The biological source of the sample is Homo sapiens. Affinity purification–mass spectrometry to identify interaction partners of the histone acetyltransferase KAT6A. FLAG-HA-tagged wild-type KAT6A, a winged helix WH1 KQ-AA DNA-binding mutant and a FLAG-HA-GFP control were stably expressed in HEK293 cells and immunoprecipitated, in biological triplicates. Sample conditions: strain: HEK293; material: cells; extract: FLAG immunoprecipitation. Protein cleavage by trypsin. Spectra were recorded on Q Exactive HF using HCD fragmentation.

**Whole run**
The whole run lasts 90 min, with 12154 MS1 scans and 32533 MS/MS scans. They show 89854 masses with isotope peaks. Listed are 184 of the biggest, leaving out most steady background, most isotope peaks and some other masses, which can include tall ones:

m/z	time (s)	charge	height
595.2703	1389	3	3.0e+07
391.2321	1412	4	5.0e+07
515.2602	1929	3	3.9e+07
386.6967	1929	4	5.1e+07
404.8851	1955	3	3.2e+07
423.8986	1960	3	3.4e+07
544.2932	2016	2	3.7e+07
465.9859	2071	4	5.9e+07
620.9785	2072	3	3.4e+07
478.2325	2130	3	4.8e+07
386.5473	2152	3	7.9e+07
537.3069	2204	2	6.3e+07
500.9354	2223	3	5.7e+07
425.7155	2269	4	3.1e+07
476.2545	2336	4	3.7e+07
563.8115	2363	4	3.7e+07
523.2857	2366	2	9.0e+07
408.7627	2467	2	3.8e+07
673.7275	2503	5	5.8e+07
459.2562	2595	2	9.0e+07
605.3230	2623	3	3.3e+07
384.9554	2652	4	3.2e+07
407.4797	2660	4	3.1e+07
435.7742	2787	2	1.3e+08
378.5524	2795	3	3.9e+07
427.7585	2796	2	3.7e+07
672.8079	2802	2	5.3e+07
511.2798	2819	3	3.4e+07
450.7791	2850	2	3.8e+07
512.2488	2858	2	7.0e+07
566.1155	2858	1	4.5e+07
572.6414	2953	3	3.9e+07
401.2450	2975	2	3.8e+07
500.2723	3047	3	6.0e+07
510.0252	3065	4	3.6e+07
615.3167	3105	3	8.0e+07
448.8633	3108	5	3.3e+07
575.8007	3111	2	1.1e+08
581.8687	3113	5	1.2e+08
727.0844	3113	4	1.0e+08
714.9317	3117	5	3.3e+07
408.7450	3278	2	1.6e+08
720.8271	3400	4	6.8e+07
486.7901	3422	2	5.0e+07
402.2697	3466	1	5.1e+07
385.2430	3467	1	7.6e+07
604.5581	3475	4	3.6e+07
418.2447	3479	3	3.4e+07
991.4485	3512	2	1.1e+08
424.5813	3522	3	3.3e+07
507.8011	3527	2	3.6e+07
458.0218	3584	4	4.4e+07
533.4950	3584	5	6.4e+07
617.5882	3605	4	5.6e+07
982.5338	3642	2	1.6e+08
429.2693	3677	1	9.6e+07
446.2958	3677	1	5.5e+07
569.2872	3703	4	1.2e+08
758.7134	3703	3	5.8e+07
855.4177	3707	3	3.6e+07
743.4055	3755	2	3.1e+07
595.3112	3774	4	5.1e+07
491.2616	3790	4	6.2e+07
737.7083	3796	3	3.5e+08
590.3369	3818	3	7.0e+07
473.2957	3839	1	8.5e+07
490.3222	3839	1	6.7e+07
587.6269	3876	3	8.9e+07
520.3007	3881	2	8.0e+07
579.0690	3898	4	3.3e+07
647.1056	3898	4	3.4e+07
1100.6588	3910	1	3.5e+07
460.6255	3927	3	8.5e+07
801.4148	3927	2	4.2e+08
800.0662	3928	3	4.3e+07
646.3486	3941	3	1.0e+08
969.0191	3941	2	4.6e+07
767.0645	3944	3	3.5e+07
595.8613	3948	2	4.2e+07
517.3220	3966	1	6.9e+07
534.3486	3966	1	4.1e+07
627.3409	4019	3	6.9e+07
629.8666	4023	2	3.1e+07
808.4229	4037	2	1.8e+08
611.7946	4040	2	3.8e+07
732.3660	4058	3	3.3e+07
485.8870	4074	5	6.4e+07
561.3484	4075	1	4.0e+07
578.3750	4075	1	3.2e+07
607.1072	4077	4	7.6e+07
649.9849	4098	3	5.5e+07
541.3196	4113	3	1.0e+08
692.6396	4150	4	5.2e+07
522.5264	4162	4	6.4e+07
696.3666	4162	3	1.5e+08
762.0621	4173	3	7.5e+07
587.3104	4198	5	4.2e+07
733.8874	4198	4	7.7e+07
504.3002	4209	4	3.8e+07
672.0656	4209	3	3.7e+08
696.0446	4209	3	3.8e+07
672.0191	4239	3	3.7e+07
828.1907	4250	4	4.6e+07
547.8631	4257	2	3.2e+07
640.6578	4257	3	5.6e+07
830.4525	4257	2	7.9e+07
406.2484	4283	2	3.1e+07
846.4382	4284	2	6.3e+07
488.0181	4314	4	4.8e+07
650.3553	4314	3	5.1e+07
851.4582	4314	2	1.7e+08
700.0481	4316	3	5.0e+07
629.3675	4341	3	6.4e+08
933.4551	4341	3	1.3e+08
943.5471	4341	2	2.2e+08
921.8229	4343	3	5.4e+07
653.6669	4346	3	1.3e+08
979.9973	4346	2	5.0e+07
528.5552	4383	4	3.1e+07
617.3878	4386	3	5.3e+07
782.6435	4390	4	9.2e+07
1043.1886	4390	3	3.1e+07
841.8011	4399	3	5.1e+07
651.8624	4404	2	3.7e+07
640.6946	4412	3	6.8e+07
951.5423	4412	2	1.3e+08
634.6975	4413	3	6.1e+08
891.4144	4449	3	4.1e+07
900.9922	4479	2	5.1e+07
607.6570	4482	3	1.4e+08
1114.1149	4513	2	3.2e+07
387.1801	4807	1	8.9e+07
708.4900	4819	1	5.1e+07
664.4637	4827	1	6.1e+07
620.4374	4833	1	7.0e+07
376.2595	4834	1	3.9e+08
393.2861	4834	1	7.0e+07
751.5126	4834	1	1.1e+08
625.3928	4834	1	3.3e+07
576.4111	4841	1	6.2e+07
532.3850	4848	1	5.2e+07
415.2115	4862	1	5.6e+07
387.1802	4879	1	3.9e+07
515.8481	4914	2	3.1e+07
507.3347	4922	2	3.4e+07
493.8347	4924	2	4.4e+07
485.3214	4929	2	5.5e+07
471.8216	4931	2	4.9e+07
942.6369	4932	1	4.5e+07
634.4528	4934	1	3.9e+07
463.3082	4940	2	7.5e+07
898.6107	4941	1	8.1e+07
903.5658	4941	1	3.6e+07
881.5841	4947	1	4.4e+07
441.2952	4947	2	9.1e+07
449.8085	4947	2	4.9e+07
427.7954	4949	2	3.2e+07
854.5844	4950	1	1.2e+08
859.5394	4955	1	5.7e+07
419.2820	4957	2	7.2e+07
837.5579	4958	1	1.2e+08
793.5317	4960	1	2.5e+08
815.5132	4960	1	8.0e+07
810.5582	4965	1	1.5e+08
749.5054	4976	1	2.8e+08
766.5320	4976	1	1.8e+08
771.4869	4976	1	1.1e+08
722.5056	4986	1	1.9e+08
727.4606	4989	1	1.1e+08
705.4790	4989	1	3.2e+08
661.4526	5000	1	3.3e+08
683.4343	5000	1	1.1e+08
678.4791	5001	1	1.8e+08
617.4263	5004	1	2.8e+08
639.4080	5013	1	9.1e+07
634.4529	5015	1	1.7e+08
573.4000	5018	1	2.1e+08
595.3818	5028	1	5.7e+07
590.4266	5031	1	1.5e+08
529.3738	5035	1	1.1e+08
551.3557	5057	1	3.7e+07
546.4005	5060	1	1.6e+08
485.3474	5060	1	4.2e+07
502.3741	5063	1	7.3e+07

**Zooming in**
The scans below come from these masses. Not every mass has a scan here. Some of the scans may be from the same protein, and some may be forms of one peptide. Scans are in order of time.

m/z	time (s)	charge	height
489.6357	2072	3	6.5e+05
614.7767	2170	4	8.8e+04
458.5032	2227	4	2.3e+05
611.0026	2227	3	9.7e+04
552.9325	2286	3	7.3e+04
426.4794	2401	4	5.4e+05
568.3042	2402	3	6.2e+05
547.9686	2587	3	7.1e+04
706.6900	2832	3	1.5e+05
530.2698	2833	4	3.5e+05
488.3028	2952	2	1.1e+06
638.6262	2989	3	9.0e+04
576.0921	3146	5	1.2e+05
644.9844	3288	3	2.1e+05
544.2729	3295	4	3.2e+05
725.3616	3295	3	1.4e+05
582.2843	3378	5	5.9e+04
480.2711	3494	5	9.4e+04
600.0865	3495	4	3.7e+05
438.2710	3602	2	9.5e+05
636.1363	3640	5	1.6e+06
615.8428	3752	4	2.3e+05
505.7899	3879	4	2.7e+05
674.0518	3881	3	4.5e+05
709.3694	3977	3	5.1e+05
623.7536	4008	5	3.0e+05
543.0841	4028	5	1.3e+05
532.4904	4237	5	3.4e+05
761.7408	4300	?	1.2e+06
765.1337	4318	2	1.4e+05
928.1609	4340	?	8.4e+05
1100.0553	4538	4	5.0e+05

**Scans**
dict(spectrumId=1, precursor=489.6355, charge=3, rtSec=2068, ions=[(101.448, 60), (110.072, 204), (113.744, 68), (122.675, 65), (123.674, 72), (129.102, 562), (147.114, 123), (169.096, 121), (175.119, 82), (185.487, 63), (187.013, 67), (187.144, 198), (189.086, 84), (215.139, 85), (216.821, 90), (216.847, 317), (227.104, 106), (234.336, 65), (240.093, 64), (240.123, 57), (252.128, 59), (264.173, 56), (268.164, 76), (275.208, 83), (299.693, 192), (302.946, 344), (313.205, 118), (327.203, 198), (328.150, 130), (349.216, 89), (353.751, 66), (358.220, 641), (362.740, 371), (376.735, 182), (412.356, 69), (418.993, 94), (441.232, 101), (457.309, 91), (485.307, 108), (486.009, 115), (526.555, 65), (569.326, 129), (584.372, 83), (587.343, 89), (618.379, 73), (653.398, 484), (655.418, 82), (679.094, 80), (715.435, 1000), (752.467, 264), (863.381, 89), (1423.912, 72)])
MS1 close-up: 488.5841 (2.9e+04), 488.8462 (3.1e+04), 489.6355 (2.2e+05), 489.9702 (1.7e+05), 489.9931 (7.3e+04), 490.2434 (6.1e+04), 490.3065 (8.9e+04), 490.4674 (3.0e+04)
Fragment ions: 715.435 is y(6) | 358.220 is y(6)²⁺ | 129.102 is b(2)²⁺ | 653.398 is b(6) | 752.467 is b(7) | 327.203 is b(6)²⁺ | 187.144 is int TL-CO | 376.735 is b(7)²⁺ | 328.150 is int PET | 569.326 is int PETLK | 147.114 is y(1) | 169.096 is int PA | 485.307 is b(4) | 227.104 is int PE | 441.232 is int PETL | 457.309 is a(4) | 349.216 is y(6)-H2O²⁺ | 215.139 is int TL | 275.208 is y(2) | 268.164 is int VPA | 618.379 is y(5)
Top hit: KKEVPAVPETLKK (prob. 99%)
Protein: Large ribosomal subunit protein uL30 (RPL7, P18124)

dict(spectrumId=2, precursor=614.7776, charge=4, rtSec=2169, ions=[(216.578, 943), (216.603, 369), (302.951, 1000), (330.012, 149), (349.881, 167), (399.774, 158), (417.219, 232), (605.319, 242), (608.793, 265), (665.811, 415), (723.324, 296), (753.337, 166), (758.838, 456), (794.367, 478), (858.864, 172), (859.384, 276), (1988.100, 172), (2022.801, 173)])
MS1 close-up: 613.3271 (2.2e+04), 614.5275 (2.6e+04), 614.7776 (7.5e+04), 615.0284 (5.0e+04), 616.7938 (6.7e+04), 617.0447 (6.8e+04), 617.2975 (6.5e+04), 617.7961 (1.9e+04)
Fragment ions: 794.367 is y(14)²⁺ | 758.838 is y(13)²⁺ | 665.811 is y(11)²⁺ | 723.324 is y(12)²⁺ | 608.793 is y(10)²⁺ | 417.219 is y(3) | 858.864 is y(15)²⁺ | 753.337 is b(16)-H2O²⁺
Top hit: AGAPADQGAEAADNQREEAADNQR picked at isotope +1 (prob. 90%)
Protein: Coiled-coil domain-containing protein 8 (CCDC8, Q9H0W5)

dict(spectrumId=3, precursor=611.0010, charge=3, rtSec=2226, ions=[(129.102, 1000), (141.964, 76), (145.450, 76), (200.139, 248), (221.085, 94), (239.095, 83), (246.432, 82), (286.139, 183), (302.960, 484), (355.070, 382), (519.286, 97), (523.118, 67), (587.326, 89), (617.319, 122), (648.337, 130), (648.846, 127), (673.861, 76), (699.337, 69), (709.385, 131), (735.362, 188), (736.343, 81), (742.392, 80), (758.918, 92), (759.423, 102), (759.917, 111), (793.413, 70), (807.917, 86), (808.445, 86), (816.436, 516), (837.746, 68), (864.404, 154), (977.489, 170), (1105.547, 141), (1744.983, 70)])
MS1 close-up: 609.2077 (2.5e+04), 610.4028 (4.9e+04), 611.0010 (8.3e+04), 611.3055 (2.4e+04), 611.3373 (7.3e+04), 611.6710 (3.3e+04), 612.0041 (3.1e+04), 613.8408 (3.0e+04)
Fragment ions: 129.102 is y(1)-H2O | 816.436 is y(14)²⁺ | 200.139 is b(2) | 735.362 is y(6) | 286.139 is int DVA | 977.489 is y(8) | 864.404 is y(7) | 1105.547 is y(9) | 709.385 is y(12)²⁺ | 648.337 is y(5) | 617.319 is y(10)²⁺ | 759.917 is y(13)²⁺ M+2 | 759.423 is y(13)²⁺ M+1 | 519.286 is y(4) | 758.918 is y(13)²⁺ | 587.326 is y(15)³⁺ | 807.917 is y(14)-NH3²⁺ | 673.861 is y(11)²⁺
Top hit: AKDVAIKQIESESERK (prob. 99%)
Protein: Mitogen-activated protein kinase kinase kinase 7 (MAP3K7, O43318)

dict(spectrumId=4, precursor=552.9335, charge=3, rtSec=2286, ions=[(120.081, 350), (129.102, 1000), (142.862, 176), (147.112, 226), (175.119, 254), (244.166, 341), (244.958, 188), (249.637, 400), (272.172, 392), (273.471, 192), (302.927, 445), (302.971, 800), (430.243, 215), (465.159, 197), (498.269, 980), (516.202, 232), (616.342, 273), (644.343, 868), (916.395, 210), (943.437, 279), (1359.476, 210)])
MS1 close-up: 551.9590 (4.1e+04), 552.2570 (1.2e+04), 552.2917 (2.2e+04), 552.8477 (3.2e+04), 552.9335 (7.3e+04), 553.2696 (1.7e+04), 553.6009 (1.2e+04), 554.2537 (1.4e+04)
Fragment ions: 498.269 is y(4) | 644.343 is b(6) | 249.637 is y(4)²⁺ | 272.172 is y(2) | 943.437 is b(9) | 616.342 is a(6) | 175.119 is y(1) | 916.395 is y(8)
Top hit: RASISEPSDTDPEPR (prob. 90%)
Protein: Serine/threonine-protein kinase 11-interacting protein (STK11IP, Q8N1F8)

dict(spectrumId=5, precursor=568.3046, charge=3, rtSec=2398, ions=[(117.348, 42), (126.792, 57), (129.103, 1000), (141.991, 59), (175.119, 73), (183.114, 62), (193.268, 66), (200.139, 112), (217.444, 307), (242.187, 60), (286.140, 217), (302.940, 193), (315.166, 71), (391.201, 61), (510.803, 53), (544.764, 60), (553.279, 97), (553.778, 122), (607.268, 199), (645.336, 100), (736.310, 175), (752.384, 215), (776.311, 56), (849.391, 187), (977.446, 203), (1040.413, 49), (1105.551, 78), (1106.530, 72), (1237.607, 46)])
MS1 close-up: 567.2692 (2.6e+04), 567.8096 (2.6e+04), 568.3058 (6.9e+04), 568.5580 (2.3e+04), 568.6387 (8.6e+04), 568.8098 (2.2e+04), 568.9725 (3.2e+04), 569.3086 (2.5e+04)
Against scan 3, the neutral mass is about 128.09 Da lighter. The peaks in common include that scan's b(2). Moved by the same mass, divided by the ion's charge: scan 3's y(6) to 607.268 (y(5) here), y(7) to 736.310 (y(6) here), y(8) to 849.391 (y(7) here), y(9) to 977.446 (y(8) here), y(10)²⁺ to 553.279 (y(9)²⁺ here).
Fragment ions: 286.140 is int DVA | 752.384 is y(13)²⁺ | 977.446 is y(8) | 607.268 is y(5) | 849.391 is y(7) | 736.310 is y(6) | 553.778 is y(9)²⁺ M+1 | 200.139 is b(2) | 645.336 is y(11)²⁺ | 553.279 is y(9)²⁺ | 1105.551 is y(9) | 175.119 is y(1) | 315.166 is b(3) | 183.114 is b(2)-NH3 | 242.187 is int IK | 544.764 is y(9)-NH3²⁺
Top hit: AKDVAIKQIESESER (prob. 99%)
Protein: Mitogen-activated protein kinase kinase kinase 7 (MAP3K7, O43318)

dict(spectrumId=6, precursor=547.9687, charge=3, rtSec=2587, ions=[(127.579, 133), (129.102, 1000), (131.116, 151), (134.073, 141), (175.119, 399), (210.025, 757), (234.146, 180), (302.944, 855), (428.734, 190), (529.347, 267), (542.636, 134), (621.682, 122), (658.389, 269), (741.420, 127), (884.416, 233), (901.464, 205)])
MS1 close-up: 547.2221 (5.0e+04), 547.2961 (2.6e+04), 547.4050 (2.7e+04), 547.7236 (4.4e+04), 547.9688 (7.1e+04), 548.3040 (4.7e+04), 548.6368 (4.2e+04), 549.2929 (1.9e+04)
Fragment ions: 175.119 is y(1) | 658.389 is y(5) | 529.347 is y(4) | 901.464 is y(7) | 428.734 is b(7)²⁺ | 741.420 is b(6)
Top hit: VRKDLEDQEQLLR (prob. 90%)
Protein: DNA polymerase delta catalytic subunit (POLD1, P28340)

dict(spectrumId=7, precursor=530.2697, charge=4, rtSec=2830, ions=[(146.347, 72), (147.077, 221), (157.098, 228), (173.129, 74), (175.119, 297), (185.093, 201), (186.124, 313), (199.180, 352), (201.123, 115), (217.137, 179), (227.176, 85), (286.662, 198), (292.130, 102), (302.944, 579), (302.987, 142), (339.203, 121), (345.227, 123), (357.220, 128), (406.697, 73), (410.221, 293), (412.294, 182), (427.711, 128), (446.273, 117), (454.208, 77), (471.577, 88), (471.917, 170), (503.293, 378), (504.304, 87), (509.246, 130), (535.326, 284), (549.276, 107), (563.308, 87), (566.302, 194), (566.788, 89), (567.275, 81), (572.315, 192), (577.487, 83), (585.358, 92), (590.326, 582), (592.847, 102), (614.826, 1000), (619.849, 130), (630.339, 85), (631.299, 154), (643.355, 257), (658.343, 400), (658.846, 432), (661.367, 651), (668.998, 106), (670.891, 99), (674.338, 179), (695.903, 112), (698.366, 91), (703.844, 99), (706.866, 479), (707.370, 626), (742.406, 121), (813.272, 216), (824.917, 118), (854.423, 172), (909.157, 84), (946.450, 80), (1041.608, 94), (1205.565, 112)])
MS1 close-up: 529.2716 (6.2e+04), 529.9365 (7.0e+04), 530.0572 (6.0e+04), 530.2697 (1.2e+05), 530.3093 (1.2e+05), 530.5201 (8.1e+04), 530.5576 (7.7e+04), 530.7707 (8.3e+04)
Fragment ions: 199.180 is a(2) | 674.338 is y(5)-NH3 | 854.423 is y(6) | 631.299 is y(15)³⁺ | 509.246 is y(7)²⁺ | 427.711 is y(6)²⁺ | 1205.565 is y(9) | 668.998 is y(16)³⁺ | 227.176 is b(2) | 567.275 is b(5)-H2O | 946.450 is y(15)²⁺
Top hit: LLDENKSLSTYYQQC[Carbamidomethyl]KK (prob. 90%)
Protein: Mitogen-activated protein kinase kinase kinase 7 (MAP3K7, O43318)
Further peaks fit a co-eluting peptide: GKIIKPLQYQSTVASGTVAR/4 at m/z 530.06, with 175.119 is y(1) | 186.124 is b(2) | 345.227 is y(3) | 412.294 is b(4) | 446.273 is y(4) | 503.293 is y(5) | 590.326 is y(6) | 661.367 is y(7)

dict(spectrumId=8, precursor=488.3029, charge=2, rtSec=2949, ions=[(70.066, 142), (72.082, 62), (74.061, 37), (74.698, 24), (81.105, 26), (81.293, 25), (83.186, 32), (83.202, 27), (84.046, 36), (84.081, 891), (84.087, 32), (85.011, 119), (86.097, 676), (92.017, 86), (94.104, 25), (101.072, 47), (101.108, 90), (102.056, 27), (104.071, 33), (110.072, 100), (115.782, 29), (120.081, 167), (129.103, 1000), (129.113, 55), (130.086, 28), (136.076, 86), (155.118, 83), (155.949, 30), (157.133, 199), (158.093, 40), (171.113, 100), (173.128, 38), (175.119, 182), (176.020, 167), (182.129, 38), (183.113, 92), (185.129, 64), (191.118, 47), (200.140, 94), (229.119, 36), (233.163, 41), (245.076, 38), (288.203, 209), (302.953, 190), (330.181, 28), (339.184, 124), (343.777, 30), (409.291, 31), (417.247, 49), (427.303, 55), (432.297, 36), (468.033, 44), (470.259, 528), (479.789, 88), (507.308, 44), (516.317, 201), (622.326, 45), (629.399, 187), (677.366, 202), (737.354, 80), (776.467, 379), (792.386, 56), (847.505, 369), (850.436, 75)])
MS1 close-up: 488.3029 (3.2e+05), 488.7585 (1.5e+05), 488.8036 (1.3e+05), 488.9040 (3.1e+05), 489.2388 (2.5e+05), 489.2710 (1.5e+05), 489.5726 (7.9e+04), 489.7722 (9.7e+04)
Fragment ions: 84.081 is Imm-K-NH3 | 86.097 is Imm-L/I | 776.467 is y(6) | 847.505 is y(7) | 288.203 is y(2) | 516.317 is y(4) | 629.399 is y(5) | 175.119 is y(1) | 120.081 is Imm-F | 200.140 is b(2) | 183.113 is b(2)-NH3 | 101.108 is a(1) | 479.789 is prec-NH3²⁺ | 72.082 is Imm-V | 129.113 is Imm-R | 417.247 is y(3) | 158.093 is y(1)-NH3 | 182.129 is b(2)-H2O | 84.046 is Imm-E-H2O | 330.181 is b(3)-NH3 | 102.056 is Imm-E
Top hit: KAFIVELR (prob. 99%)
Protein: Mitogen-activated protein kinase kinase kinase 7 (MAP3K7, O43318)

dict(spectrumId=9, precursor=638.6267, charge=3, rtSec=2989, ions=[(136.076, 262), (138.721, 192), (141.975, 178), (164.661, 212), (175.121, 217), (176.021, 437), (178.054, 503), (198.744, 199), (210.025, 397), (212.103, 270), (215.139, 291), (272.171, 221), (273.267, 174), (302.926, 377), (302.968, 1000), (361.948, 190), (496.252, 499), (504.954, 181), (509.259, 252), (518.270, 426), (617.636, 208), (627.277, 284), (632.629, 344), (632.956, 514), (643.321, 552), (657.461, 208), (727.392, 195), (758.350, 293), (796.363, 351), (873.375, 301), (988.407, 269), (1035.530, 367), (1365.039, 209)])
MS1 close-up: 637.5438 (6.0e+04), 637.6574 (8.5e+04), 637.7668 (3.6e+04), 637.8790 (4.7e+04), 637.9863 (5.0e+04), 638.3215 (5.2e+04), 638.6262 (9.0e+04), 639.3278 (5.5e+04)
Fragment ions: 643.321 is y(5) | 632.956 is prec-NH3³⁺ | 496.252 is y(4) | 796.363 is b(7)-NH3 | 632.629 is prec-H2O³⁺ | 873.375 is y(7) | 758.350 is y(6) | 627.277 is b(11)-H2O²⁺ | 988.407 is y(8) | 136.076 is Imm-Y | 175.121 is y(1)
Top hit: QAARQEELDDDFSYAR (prob. 90%)
Protein: Gamma-tubulin complex component 6 (TUBGCP6, Q96RT7)

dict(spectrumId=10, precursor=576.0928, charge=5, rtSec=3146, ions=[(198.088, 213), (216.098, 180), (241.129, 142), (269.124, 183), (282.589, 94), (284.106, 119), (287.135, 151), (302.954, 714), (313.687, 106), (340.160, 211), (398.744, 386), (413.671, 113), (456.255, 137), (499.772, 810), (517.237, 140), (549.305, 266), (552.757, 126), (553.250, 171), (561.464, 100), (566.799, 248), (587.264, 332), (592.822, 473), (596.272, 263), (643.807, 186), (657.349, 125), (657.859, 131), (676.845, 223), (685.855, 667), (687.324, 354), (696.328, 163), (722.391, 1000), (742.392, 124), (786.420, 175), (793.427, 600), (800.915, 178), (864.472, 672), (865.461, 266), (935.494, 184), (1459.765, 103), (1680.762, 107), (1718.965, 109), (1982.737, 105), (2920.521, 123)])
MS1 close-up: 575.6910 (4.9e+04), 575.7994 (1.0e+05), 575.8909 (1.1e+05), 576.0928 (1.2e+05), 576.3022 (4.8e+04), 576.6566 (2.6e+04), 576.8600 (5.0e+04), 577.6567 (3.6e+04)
Fragment ions: 499.772 is y(9)²⁺ | 685.855 is y(13)²⁺ | 592.822 is y(11)²⁺ | 398.744 is y(7)²⁺ | 687.324 is b(13)-H2O²⁺ | 587.264 is b(11)-H2O²⁺ | 549.305 is y(10)²⁺ | 596.272 is b(11)²⁺ | 676.845 is y(13)-H2O²⁺ | 198.088 is int NT-H2O | 643.807 is b(12)-H2O²⁺ | 216.098 is int NT | 696.328 is b(13)²⁺ | 517.237 is b(9)²⁺ | 456.255 is y(8)²⁺ | 552.757 is b(10)²⁺ | 657.349 is y(12)²⁺ | 742.392 is y(14)²⁺ | 284.106 is b(2)-NH3 | 313.687 is y(5)²⁺
Top hit: WNTHGHVSNASISLGESVSDVAPTRPR picked at isotope +2 (prob. 90%)
Protein: Gamma-tubulin complex component 6 (TUBGCP6, Q96RT7)

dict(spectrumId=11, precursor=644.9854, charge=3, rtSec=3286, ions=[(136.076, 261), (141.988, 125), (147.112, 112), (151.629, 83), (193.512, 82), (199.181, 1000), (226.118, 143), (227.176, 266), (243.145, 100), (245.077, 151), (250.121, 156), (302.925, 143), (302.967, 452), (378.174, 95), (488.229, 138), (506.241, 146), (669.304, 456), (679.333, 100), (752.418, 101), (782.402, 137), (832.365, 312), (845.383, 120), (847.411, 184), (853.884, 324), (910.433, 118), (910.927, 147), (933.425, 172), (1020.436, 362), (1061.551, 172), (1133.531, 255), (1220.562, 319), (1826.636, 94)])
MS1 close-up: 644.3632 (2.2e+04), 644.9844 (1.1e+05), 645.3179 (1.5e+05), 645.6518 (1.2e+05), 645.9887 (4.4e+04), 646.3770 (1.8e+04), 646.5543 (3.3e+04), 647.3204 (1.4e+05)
Compared with scan 7, this peptide measures about 185.12 Da lighter. The peaks in common include scan 7's b(2). Moved by the same mass, divided by the ion's charge: scan 7's y(6) to 669.304 (y(5) here), y(9) to 1020.436 (y(8) here), y(15)²⁺ to 853.884 (y(14)²⁺ here).
Fragment ions: 199.181 is a(2) | 669.304 is y(5) | 1020.436 is y(8) | 853.884 is y(14)²⁺ | 1220.562 is y(10) | 832.365 is y(6) | 227.176 is b(2) | 136.076 is Imm-Y | 1133.531 is y(9) | 933.425 is y(7) | 250.121 is y(2) | 245.077 is int DE | 910.927 is y(15)²⁺ M+1 | 506.241 is y(4) | 488.229 is y(4)-H2O | 782.402 is b(7)-H2O | 845.383 is y(14)-NH3²⁺ | 910.433 is y(15)²⁺ | 147.112 is y(1) | 243.145 is int NK | 378.174 is y(3)
Top hit: LLDENKSLSTYYQQCK (prob. 99%)
Protein: Mitogen-activated protein kinase kinase kinase 7 (MAP3K7, O43318)

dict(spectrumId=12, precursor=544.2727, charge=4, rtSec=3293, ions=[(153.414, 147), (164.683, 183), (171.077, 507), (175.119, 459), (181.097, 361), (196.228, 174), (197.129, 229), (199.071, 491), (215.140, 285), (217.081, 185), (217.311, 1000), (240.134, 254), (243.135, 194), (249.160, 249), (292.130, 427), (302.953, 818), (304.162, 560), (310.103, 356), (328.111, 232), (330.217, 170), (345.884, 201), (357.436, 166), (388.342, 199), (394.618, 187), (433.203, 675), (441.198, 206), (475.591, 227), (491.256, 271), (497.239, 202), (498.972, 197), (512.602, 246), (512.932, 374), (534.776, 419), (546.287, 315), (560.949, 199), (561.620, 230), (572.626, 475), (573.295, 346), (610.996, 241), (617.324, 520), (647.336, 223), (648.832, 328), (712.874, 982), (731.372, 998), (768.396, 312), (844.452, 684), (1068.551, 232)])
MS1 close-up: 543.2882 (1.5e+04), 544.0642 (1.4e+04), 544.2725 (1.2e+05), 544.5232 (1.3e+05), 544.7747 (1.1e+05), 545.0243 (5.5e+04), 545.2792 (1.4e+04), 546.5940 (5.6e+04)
Fragment ions: 731.372 is y(6) | 712.874 is y(12)²⁺ | 844.452 is y(7) | 433.203 is y(3) | 304.162 is y(2) | 617.324 is y(5) | 199.071 is b(2)-H2O | 572.626 is y(14)³⁺ | 175.119 is y(1) | 292.130 is int YQ | 534.776 is y(9)²⁺ | 648.832 is y(11)²⁺ | 546.287 is y(4) | 768.396 is y(13)-NH3²⁺ | 215.140 is int EL-CO | 491.256 is y(8)²⁺ | 1068.551 is y(9) | 328.111 is b(3)-H2O | 475.591 is y(12)³⁺ | 441.198 is b(4)-H2O | 243.135 is int EL | 217.081 is b(2)
Top hit: ESELYQKEVSHLNALEER (prob. 99%)
Protein: DNA polymerase delta catalytic subunit (POLD1, P28340)

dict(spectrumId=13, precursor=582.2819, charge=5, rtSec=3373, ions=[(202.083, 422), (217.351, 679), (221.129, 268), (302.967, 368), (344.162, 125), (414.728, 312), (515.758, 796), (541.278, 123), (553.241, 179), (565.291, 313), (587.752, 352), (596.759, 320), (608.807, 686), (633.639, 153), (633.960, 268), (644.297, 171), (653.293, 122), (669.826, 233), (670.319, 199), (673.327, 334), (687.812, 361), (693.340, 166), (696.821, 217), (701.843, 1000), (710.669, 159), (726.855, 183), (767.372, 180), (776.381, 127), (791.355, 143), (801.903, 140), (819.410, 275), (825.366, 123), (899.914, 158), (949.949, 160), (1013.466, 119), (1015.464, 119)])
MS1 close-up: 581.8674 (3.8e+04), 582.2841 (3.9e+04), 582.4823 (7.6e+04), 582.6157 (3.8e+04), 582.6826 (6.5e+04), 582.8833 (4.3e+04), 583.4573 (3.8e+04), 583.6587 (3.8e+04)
Fragment ions: 701.843 is y(13)²⁺ | 515.758 is y(9)²⁺ | 608.807 is y(11)²⁺ | 687.812 is b(13)-H2O²⁺ | 587.752 is b(11)-H2O²⁺ | 673.327 is y(12)²⁺ | 596.759 is b(11)²⁺ | 565.291 is y(10)²⁺ | 414.728 is y(7)²⁺ | 696.821 is b(13)²⁺ | 553.241 is b(10)²⁺ | 644.297 is b(12)-H2O²⁺ | 801.903 is y(15)²⁺ | 653.293 is b(12)²⁺
Top hit: WNTHGHVSDASISLGESVSDMAPTRPR (prob. 90%)
Protein: Gamma-tubulin complex component 6 (TUBGCP6, Q96RT7)

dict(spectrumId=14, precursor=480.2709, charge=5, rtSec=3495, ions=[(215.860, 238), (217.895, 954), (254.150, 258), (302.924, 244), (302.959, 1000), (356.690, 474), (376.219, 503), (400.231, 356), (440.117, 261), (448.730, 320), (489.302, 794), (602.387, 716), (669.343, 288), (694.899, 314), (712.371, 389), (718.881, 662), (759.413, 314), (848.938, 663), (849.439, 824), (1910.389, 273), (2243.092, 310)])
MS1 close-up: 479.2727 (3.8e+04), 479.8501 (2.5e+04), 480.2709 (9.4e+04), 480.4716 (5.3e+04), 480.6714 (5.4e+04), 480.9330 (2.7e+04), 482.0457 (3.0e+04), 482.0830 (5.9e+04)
Fragment ions: 849.439 is b(16)²⁺ M+1 | 489.302 is y(5) | 602.387 is y(6) | 848.938 is b(16)²⁺ | 718.881 is b(14)²⁺ | 376.219 is y(4) | 356.690 is b(7)²⁺ | 712.371 is b(7) | 400.231 is b(3) | 448.730 is b(9)²⁺ | 694.899 is y(13)²⁺ | 669.343 is b(13)²⁺
Top hit: KRDPGSAPSLGDRVPYVIISAAK (prob. 90%)
Protein: DNA polymerase delta catalytic subunit (POLD1, P28340)

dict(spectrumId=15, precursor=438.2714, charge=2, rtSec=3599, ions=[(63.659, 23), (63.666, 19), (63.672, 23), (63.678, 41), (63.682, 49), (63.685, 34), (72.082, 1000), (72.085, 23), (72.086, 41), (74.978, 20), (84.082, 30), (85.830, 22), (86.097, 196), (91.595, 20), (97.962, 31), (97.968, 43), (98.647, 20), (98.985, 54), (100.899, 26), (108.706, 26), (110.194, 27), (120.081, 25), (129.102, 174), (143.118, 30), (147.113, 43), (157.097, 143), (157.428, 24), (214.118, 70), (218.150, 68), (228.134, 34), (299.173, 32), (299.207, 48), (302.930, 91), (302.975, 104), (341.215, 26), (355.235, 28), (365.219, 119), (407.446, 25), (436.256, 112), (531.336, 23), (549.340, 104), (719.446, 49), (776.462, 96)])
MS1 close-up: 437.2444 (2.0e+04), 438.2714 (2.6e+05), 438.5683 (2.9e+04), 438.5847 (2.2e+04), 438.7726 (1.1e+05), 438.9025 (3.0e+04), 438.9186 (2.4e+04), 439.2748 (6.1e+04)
Fragment ions: 72.082 is Imm-V | 86.097 is Imm-L/I | 129.102 is a(2) | 157.097 is b(2) | 365.219 is y(3) | 436.256 is y(4) | 549.340 is y(5) | 776.462 is y(8) | 214.118 is b(3) | 218.150 is y(2) | 719.446 is y(7) | 147.113 is y(1) | 228.134 is int GGL | 84.082 is Imm-K-NH3 | 355.235 is int GLLA | 120.081 is Imm-F
Top hit: VGGLLAFAK (prob. 99%)
Protein: DNA polymerase delta catalytic subunit (POLD1, P28340)

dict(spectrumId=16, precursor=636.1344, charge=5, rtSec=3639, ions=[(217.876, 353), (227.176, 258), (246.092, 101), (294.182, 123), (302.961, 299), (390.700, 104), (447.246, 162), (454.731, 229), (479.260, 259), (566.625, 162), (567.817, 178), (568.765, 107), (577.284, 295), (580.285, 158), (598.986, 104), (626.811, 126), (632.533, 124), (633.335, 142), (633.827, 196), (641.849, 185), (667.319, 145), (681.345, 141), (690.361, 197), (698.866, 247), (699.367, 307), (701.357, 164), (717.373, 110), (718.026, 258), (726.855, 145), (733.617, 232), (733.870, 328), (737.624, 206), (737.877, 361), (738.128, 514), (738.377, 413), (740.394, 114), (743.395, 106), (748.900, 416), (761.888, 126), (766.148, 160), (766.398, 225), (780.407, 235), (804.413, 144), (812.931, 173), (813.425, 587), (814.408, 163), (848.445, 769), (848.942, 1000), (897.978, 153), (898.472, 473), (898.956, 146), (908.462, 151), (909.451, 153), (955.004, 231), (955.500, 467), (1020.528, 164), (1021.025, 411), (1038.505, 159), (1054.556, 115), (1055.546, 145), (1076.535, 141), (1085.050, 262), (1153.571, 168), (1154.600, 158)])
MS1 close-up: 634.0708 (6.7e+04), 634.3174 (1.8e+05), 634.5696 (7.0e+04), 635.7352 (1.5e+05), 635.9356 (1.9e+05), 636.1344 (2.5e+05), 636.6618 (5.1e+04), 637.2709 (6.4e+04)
Fragment ions: none made
Top hit: not identified

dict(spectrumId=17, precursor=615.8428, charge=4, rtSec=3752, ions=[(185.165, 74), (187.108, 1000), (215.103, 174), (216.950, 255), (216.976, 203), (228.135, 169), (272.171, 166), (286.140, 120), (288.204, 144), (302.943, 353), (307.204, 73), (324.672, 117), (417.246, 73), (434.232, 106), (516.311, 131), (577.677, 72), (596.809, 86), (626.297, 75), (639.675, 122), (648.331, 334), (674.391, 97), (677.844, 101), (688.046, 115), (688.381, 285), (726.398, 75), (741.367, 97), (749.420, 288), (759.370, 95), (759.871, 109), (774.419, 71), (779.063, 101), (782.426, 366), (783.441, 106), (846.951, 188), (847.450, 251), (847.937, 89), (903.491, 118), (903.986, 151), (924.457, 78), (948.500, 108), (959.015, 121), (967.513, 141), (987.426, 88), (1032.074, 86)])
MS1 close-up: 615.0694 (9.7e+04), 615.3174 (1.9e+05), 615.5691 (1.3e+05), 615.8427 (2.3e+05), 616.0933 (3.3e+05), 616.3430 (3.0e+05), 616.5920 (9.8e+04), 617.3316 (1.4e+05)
Relative to scan 8, the neutral mass is about 1484.75 Da heavier. Shared peaks include that scan's y(2), y(3) and y(4).
Fragment ions: 187.108 is a(2) | 782.426 is y(13)²⁺ | 749.420 is y(19)³⁺ | 847.450 is y(14)²⁺ M+1 | 846.951 is y(14)²⁺ | 215.103 is b(2) | 903.986 is y(15)²⁺ M+1 | 288.204 is y(2) | 967.513 is y(16)²⁺ | 516.311 is y(4) | 959.015 is y(16)-NH3²⁺ | 286.140 is b(3) | 903.491 is y(15)²⁺ | 688.046 is y(17)³⁺ | 674.391 is y(11)²⁺ | 417.246 is y(3)
Top hit: DVAIKQIESESERKAFIVELR (prob. 99%)
Protein: Mitogen-activated protein kinase kinase kinase 7 (MAP3K7, O43318)

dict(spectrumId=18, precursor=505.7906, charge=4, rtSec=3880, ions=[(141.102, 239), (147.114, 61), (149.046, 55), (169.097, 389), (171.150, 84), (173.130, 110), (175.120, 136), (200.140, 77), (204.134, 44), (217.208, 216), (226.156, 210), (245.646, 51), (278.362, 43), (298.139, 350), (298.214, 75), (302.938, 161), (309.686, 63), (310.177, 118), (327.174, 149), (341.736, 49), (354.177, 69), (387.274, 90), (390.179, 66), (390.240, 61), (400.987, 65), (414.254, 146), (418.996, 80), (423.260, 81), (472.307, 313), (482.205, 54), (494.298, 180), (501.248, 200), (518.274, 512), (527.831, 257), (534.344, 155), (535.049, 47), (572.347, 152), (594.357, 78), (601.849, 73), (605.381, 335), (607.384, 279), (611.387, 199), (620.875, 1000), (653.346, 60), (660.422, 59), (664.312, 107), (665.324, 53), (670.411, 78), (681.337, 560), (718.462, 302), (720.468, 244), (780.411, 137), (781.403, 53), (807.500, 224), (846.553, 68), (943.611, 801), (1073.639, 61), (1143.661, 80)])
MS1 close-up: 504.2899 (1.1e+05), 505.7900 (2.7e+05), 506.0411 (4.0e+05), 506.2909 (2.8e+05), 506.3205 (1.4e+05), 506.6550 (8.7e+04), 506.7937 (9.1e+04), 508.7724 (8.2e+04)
Fragment ions: 620.875 is y(11)²⁺ | 943.611 is y(8) | 681.337 is b(6) | 518.274 is b(5) | 169.097 is int PA | 298.139 is int PAE | 605.381 is y(5) | 472.307 is y(8)²⁺ | 718.462 is y(6) | 527.831 is y(9)-H2O²⁺ | 141.102 is int PA-CO | 226.156 is int PK | 501.248 is b(5)-NH3 | 534.344 is y(4) | 572.347 is y(10)²⁺ | 414.254 is y(11)³⁺ | 780.411 is b(7) | 175.120 is y(1) | 664.312 is b(6)-NH3 | 387.274 is y(3) | 670.411 is y(12)²⁺ | 200.140 is b(2) | 354.177 is b(4)-NH3 | 846.553 is y(7) | 390.179 is int AGNF | 653.346 is a(6) | 482.205 is int GNFY
Top hit: KAGNFYVPAEPKLAFVIR (prob. 99%)
Protein: Large ribosomal subunit protein uL30 (RPL7, P18124)
Further peaks fit a co-eluting peptide: VVKVANVSLLALYK/3 at m/z 506.32, with 147.114 is y(1) | 310.177 is y(2) | 423.260 is y(3) | 494.298 is y(4) | 607.384 is y(5) | 611.387 is b(6) | 720.468 is y(6) | 807.500 is y(7)

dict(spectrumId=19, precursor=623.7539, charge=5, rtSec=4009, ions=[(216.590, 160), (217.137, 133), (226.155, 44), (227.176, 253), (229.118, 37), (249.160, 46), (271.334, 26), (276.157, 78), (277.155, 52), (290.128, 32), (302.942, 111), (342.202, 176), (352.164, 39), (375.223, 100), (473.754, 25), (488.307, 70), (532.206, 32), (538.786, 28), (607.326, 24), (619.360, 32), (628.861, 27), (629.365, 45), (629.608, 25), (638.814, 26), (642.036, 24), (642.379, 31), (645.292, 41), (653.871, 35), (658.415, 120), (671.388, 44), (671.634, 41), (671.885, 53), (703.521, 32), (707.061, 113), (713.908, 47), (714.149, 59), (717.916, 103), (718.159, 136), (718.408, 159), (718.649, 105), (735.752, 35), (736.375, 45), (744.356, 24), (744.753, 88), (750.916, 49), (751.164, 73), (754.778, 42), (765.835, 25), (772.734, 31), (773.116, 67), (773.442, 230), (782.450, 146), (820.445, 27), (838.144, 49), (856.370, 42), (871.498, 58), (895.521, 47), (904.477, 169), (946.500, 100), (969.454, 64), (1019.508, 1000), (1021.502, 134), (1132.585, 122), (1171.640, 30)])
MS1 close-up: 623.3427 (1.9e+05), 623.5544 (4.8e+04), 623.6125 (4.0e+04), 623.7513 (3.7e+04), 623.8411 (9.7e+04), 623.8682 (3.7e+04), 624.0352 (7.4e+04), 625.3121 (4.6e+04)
Fragment ions: 217.137 is a(2) | 946.500 is y(8) | 838.144 is y(22)³⁺ | 736.375 is y(6) | 1171.640 is y(10) | 473.754 is y(8)²⁺ | 607.326 is y(5)
Top hit: IMWAVHNGTRPPLIKNLPKPIESLMTR picked at isotope +2 (prob. 55%)
Protein: Mitogen-activated protein kinase kinase kinase 7 (MAP3K7, O43318), if the peptide is right

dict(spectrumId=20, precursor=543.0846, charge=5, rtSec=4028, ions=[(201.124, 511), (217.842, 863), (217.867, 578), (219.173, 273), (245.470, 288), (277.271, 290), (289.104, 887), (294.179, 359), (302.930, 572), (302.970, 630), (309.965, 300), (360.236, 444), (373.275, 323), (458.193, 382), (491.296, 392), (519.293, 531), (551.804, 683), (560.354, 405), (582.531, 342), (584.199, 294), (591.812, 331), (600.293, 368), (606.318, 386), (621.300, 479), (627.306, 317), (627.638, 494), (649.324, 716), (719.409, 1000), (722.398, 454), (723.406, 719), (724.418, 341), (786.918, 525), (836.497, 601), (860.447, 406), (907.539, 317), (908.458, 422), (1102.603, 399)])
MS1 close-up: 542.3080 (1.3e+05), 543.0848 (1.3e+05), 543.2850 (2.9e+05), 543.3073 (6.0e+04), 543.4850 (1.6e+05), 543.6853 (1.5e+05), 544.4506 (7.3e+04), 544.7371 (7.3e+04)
Fragment ions: 719.409 is b(7) | 723.406 is y(6) | 551.804 is y(9)²⁺ | 836.497 is y(7) | 786.918 is y(13)²⁺ | 201.124 is b(2) | 627.638 is y(15)³⁺ M+1 | 722.398 is y(12)²⁺ | 360.236 is y(3) | 860.447 is y(14)²⁺ | 560.354 is y(5) | 1102.603 is y(9) | 606.318 is b(6) | 627.306 is y(15)³⁺
Top hit: SLGKYGIIC[Carbamidomethyl]M[Oxidation]EDLIHEIYTVGKR (prob. 99%)
Protein: Large ribosomal subunit protein uL30 (RPL7, P18124)

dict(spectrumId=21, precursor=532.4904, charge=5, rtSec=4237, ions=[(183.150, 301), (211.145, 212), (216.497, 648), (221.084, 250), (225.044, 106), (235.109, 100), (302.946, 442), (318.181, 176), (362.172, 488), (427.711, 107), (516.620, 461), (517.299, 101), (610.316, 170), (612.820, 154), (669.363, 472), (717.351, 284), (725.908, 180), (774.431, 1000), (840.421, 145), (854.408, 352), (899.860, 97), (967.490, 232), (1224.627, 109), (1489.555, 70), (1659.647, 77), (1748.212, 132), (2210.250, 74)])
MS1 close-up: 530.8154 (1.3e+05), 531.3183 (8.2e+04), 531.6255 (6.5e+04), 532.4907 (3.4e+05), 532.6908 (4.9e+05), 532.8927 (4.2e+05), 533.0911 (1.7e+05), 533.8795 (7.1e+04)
Fragment ions: 774.431 is y(13)²⁺ | 669.363 is y(11)²⁺ | 516.620 is y(13)³⁺ | 854.408 is y(7) | 183.150 is int IP-CO | 717.351 is y(6) | 967.490 is y(8) | 211.145 is int IP | 725.908 is y(12)²⁺ | 612.820 is y(10)²⁺ | 1224.627 is y(10) | 427.711 is y(7)²⁺ | 235.109 is int FS
Top hit: TGTGKTFSFAIPLIEKLHGELQDR (prob. 90%)
Protein: Nucleolar RNA helicase 2 (DDX21, Q9NR30)

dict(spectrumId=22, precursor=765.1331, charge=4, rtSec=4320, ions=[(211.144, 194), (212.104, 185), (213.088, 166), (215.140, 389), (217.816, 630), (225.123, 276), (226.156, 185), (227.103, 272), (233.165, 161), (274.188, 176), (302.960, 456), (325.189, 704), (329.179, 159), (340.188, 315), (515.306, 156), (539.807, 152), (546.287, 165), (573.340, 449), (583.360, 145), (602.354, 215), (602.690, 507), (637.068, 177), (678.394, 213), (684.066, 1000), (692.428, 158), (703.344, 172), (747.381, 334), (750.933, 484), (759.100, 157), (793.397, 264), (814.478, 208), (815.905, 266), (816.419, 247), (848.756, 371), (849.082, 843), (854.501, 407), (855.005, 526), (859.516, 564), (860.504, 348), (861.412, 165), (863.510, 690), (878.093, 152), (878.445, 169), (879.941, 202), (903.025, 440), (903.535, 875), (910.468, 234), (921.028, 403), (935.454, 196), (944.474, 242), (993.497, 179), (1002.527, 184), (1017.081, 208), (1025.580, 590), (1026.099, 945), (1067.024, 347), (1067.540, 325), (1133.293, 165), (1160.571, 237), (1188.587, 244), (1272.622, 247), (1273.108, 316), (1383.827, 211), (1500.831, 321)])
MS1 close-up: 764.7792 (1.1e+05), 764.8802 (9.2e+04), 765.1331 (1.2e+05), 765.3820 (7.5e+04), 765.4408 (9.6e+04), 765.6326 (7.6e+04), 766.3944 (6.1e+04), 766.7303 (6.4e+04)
Fragment ions: 215.140 is b(2) | 848.756 is y(21)³⁺ | 1067.024 is y(17)²⁺ | 747.381 is y(12)²⁺ | 815.905 is y(13)²⁺ | 816.419 is y(20)³⁺ | 1272.622 is y(21)²⁺ | 1188.587 is y(19)²⁺ | 879.941 is y(14)²⁺ | 935.454 is y(15)-NH3²⁺ | 993.497 is y(16)²⁺ | 329.179 is b(3)
Top hit: TLNPSPAGWFVQQHPELELMSSFRER picked at isotope +1 (prob. 90%)
Protein: Serine/threonine-protein kinase 11-interacting protein (STK11IP, Q8N1F8)

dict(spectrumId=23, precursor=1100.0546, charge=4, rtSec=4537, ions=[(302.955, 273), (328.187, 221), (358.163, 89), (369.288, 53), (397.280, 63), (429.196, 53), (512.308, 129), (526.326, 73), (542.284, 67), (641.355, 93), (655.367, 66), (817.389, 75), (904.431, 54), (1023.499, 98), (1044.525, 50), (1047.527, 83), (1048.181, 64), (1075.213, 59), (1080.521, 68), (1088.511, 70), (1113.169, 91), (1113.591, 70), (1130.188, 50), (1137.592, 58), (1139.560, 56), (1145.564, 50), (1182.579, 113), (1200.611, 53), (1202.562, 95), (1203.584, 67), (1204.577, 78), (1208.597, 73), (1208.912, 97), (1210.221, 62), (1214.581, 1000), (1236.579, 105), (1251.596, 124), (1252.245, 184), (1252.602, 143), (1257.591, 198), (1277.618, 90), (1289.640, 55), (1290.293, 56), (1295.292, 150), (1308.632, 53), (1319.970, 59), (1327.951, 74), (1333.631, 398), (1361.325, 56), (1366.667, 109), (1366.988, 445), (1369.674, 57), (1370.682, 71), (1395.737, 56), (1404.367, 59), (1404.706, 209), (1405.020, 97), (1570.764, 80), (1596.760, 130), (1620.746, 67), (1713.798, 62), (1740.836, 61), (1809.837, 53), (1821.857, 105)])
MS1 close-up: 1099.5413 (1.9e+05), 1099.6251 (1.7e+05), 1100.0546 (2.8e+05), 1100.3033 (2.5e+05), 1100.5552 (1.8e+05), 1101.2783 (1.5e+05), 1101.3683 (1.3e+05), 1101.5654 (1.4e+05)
Fragment ions: none made
Top hit: unidentified

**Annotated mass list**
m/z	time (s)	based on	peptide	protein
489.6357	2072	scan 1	KKEVPAVPETLKK	RPL7
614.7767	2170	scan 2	AGAPADQGAEAADNQREEAADNQR picked at isotope +1	CCDC8
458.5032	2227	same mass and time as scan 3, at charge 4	AKDVAIKQIESESERK	MAP3K7
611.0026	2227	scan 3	AKDVAIKQIESESERK	MAP3K7
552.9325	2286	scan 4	RASISEPSDTDPEPR	STK11IP
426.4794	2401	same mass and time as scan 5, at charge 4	AKDVAIKQIESESER	MAP3K7
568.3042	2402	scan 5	AKDVAIKQIESESER	MAP3K7
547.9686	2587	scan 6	VRKDLEDQEQLLR	POLD1
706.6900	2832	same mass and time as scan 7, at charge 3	LLDENKSLSTYYQQC[Carbamidomethyl]KK	MAP3K7
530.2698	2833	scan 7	LLDENKSLSTYYQQC[Carbamidomethyl]KK	MAP3K7
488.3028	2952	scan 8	KAFIVELR	MAP3K7
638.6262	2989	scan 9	QAARQEELDDDFSYAR	TUBGCP6
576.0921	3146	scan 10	WNTHGHVSNASISLGESVSDVAPTRPR picked at isotope +2	TUBGCP6
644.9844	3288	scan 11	LLDENKSLSTYYQQCK	MAP3K7
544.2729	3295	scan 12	ESELYQKEVSHLNALEER	POLD1
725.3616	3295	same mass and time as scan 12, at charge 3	ESELYQKEVSHLNALEER	POLD1
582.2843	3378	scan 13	WNTHGHVSDASISLGESVSDMAPTRPR	TUBGCP6
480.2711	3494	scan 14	KRDPGSAPSLGDRVPYVIISAAK	POLD1
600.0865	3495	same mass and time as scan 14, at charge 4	KRDPGSAPSLGDRVPYVIISAAK	POLD1
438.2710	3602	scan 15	VGGLLAFAK	POLD1
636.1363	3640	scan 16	unlabelled	-
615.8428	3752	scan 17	DVAIKQIESESERKAFIVELR	MAP3K7
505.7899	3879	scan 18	KAGNFYVPAEPKLAFVIR	RPL7
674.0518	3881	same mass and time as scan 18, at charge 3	KAGNFYVPAEPKLAFVIR	RPL7
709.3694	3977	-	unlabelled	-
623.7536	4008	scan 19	IMWAVHNGTRPPLIKNLPKPIESLMTR picked at isotope +2 (uncertain)	MAP3K7, if the peptide is right
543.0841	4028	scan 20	SLGKYGIIC[Carbamidomethyl]M[Oxidation]EDLIHEIYTVGKR	RPL7
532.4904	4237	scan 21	TGTGKTFSFAIPLIEKLHGELQDR	DDX21
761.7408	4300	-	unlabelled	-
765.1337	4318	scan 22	TLNPSPAGWFVQQHPELELMSSFRER picked at isotope +1	STK11IP
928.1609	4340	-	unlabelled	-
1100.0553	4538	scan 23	unlabelled	-

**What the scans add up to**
- Scans 1, 18 and 20: 3 peptides of Large ribosomal subunit protein uL30 (RPL7, P18124). These scans cover residues 8-20, 77-94 and 178-200 of its 248 residues.
- Scans 3, 5, 7, 8, 11 and 17: 6 peptides of Mitogen-activated protein kinase kinase kinase 7 (MAP3K7, O43318). These scans cover residues 57-79 and 574-590 of its 606 residues. Scan 19 may belong here too.
- Scans 4 and 22: 2 peptides of Serine/threonine-protein kinase 11-interacting protein (STK11IP, Q8N1F8). These scans cover residues 385-425 of its 1088 residues.
- Scans 6, 12, 14 and 15: 4 peptides of DNA polymerase delta catalytic subunit (POLD1, P28340). These scans cover residues 909-931, 999-1007, 1033-1050 and 1085-1097 of its 1107 residues.
- Scans 9, 10 and 13: 3 peptides of Gamma-tubulin complex component 6 (TUBGCP6, Q96RT7). These scans cover residues 721-736, 1077-1103 and 1185-1211 of its 1819 residues.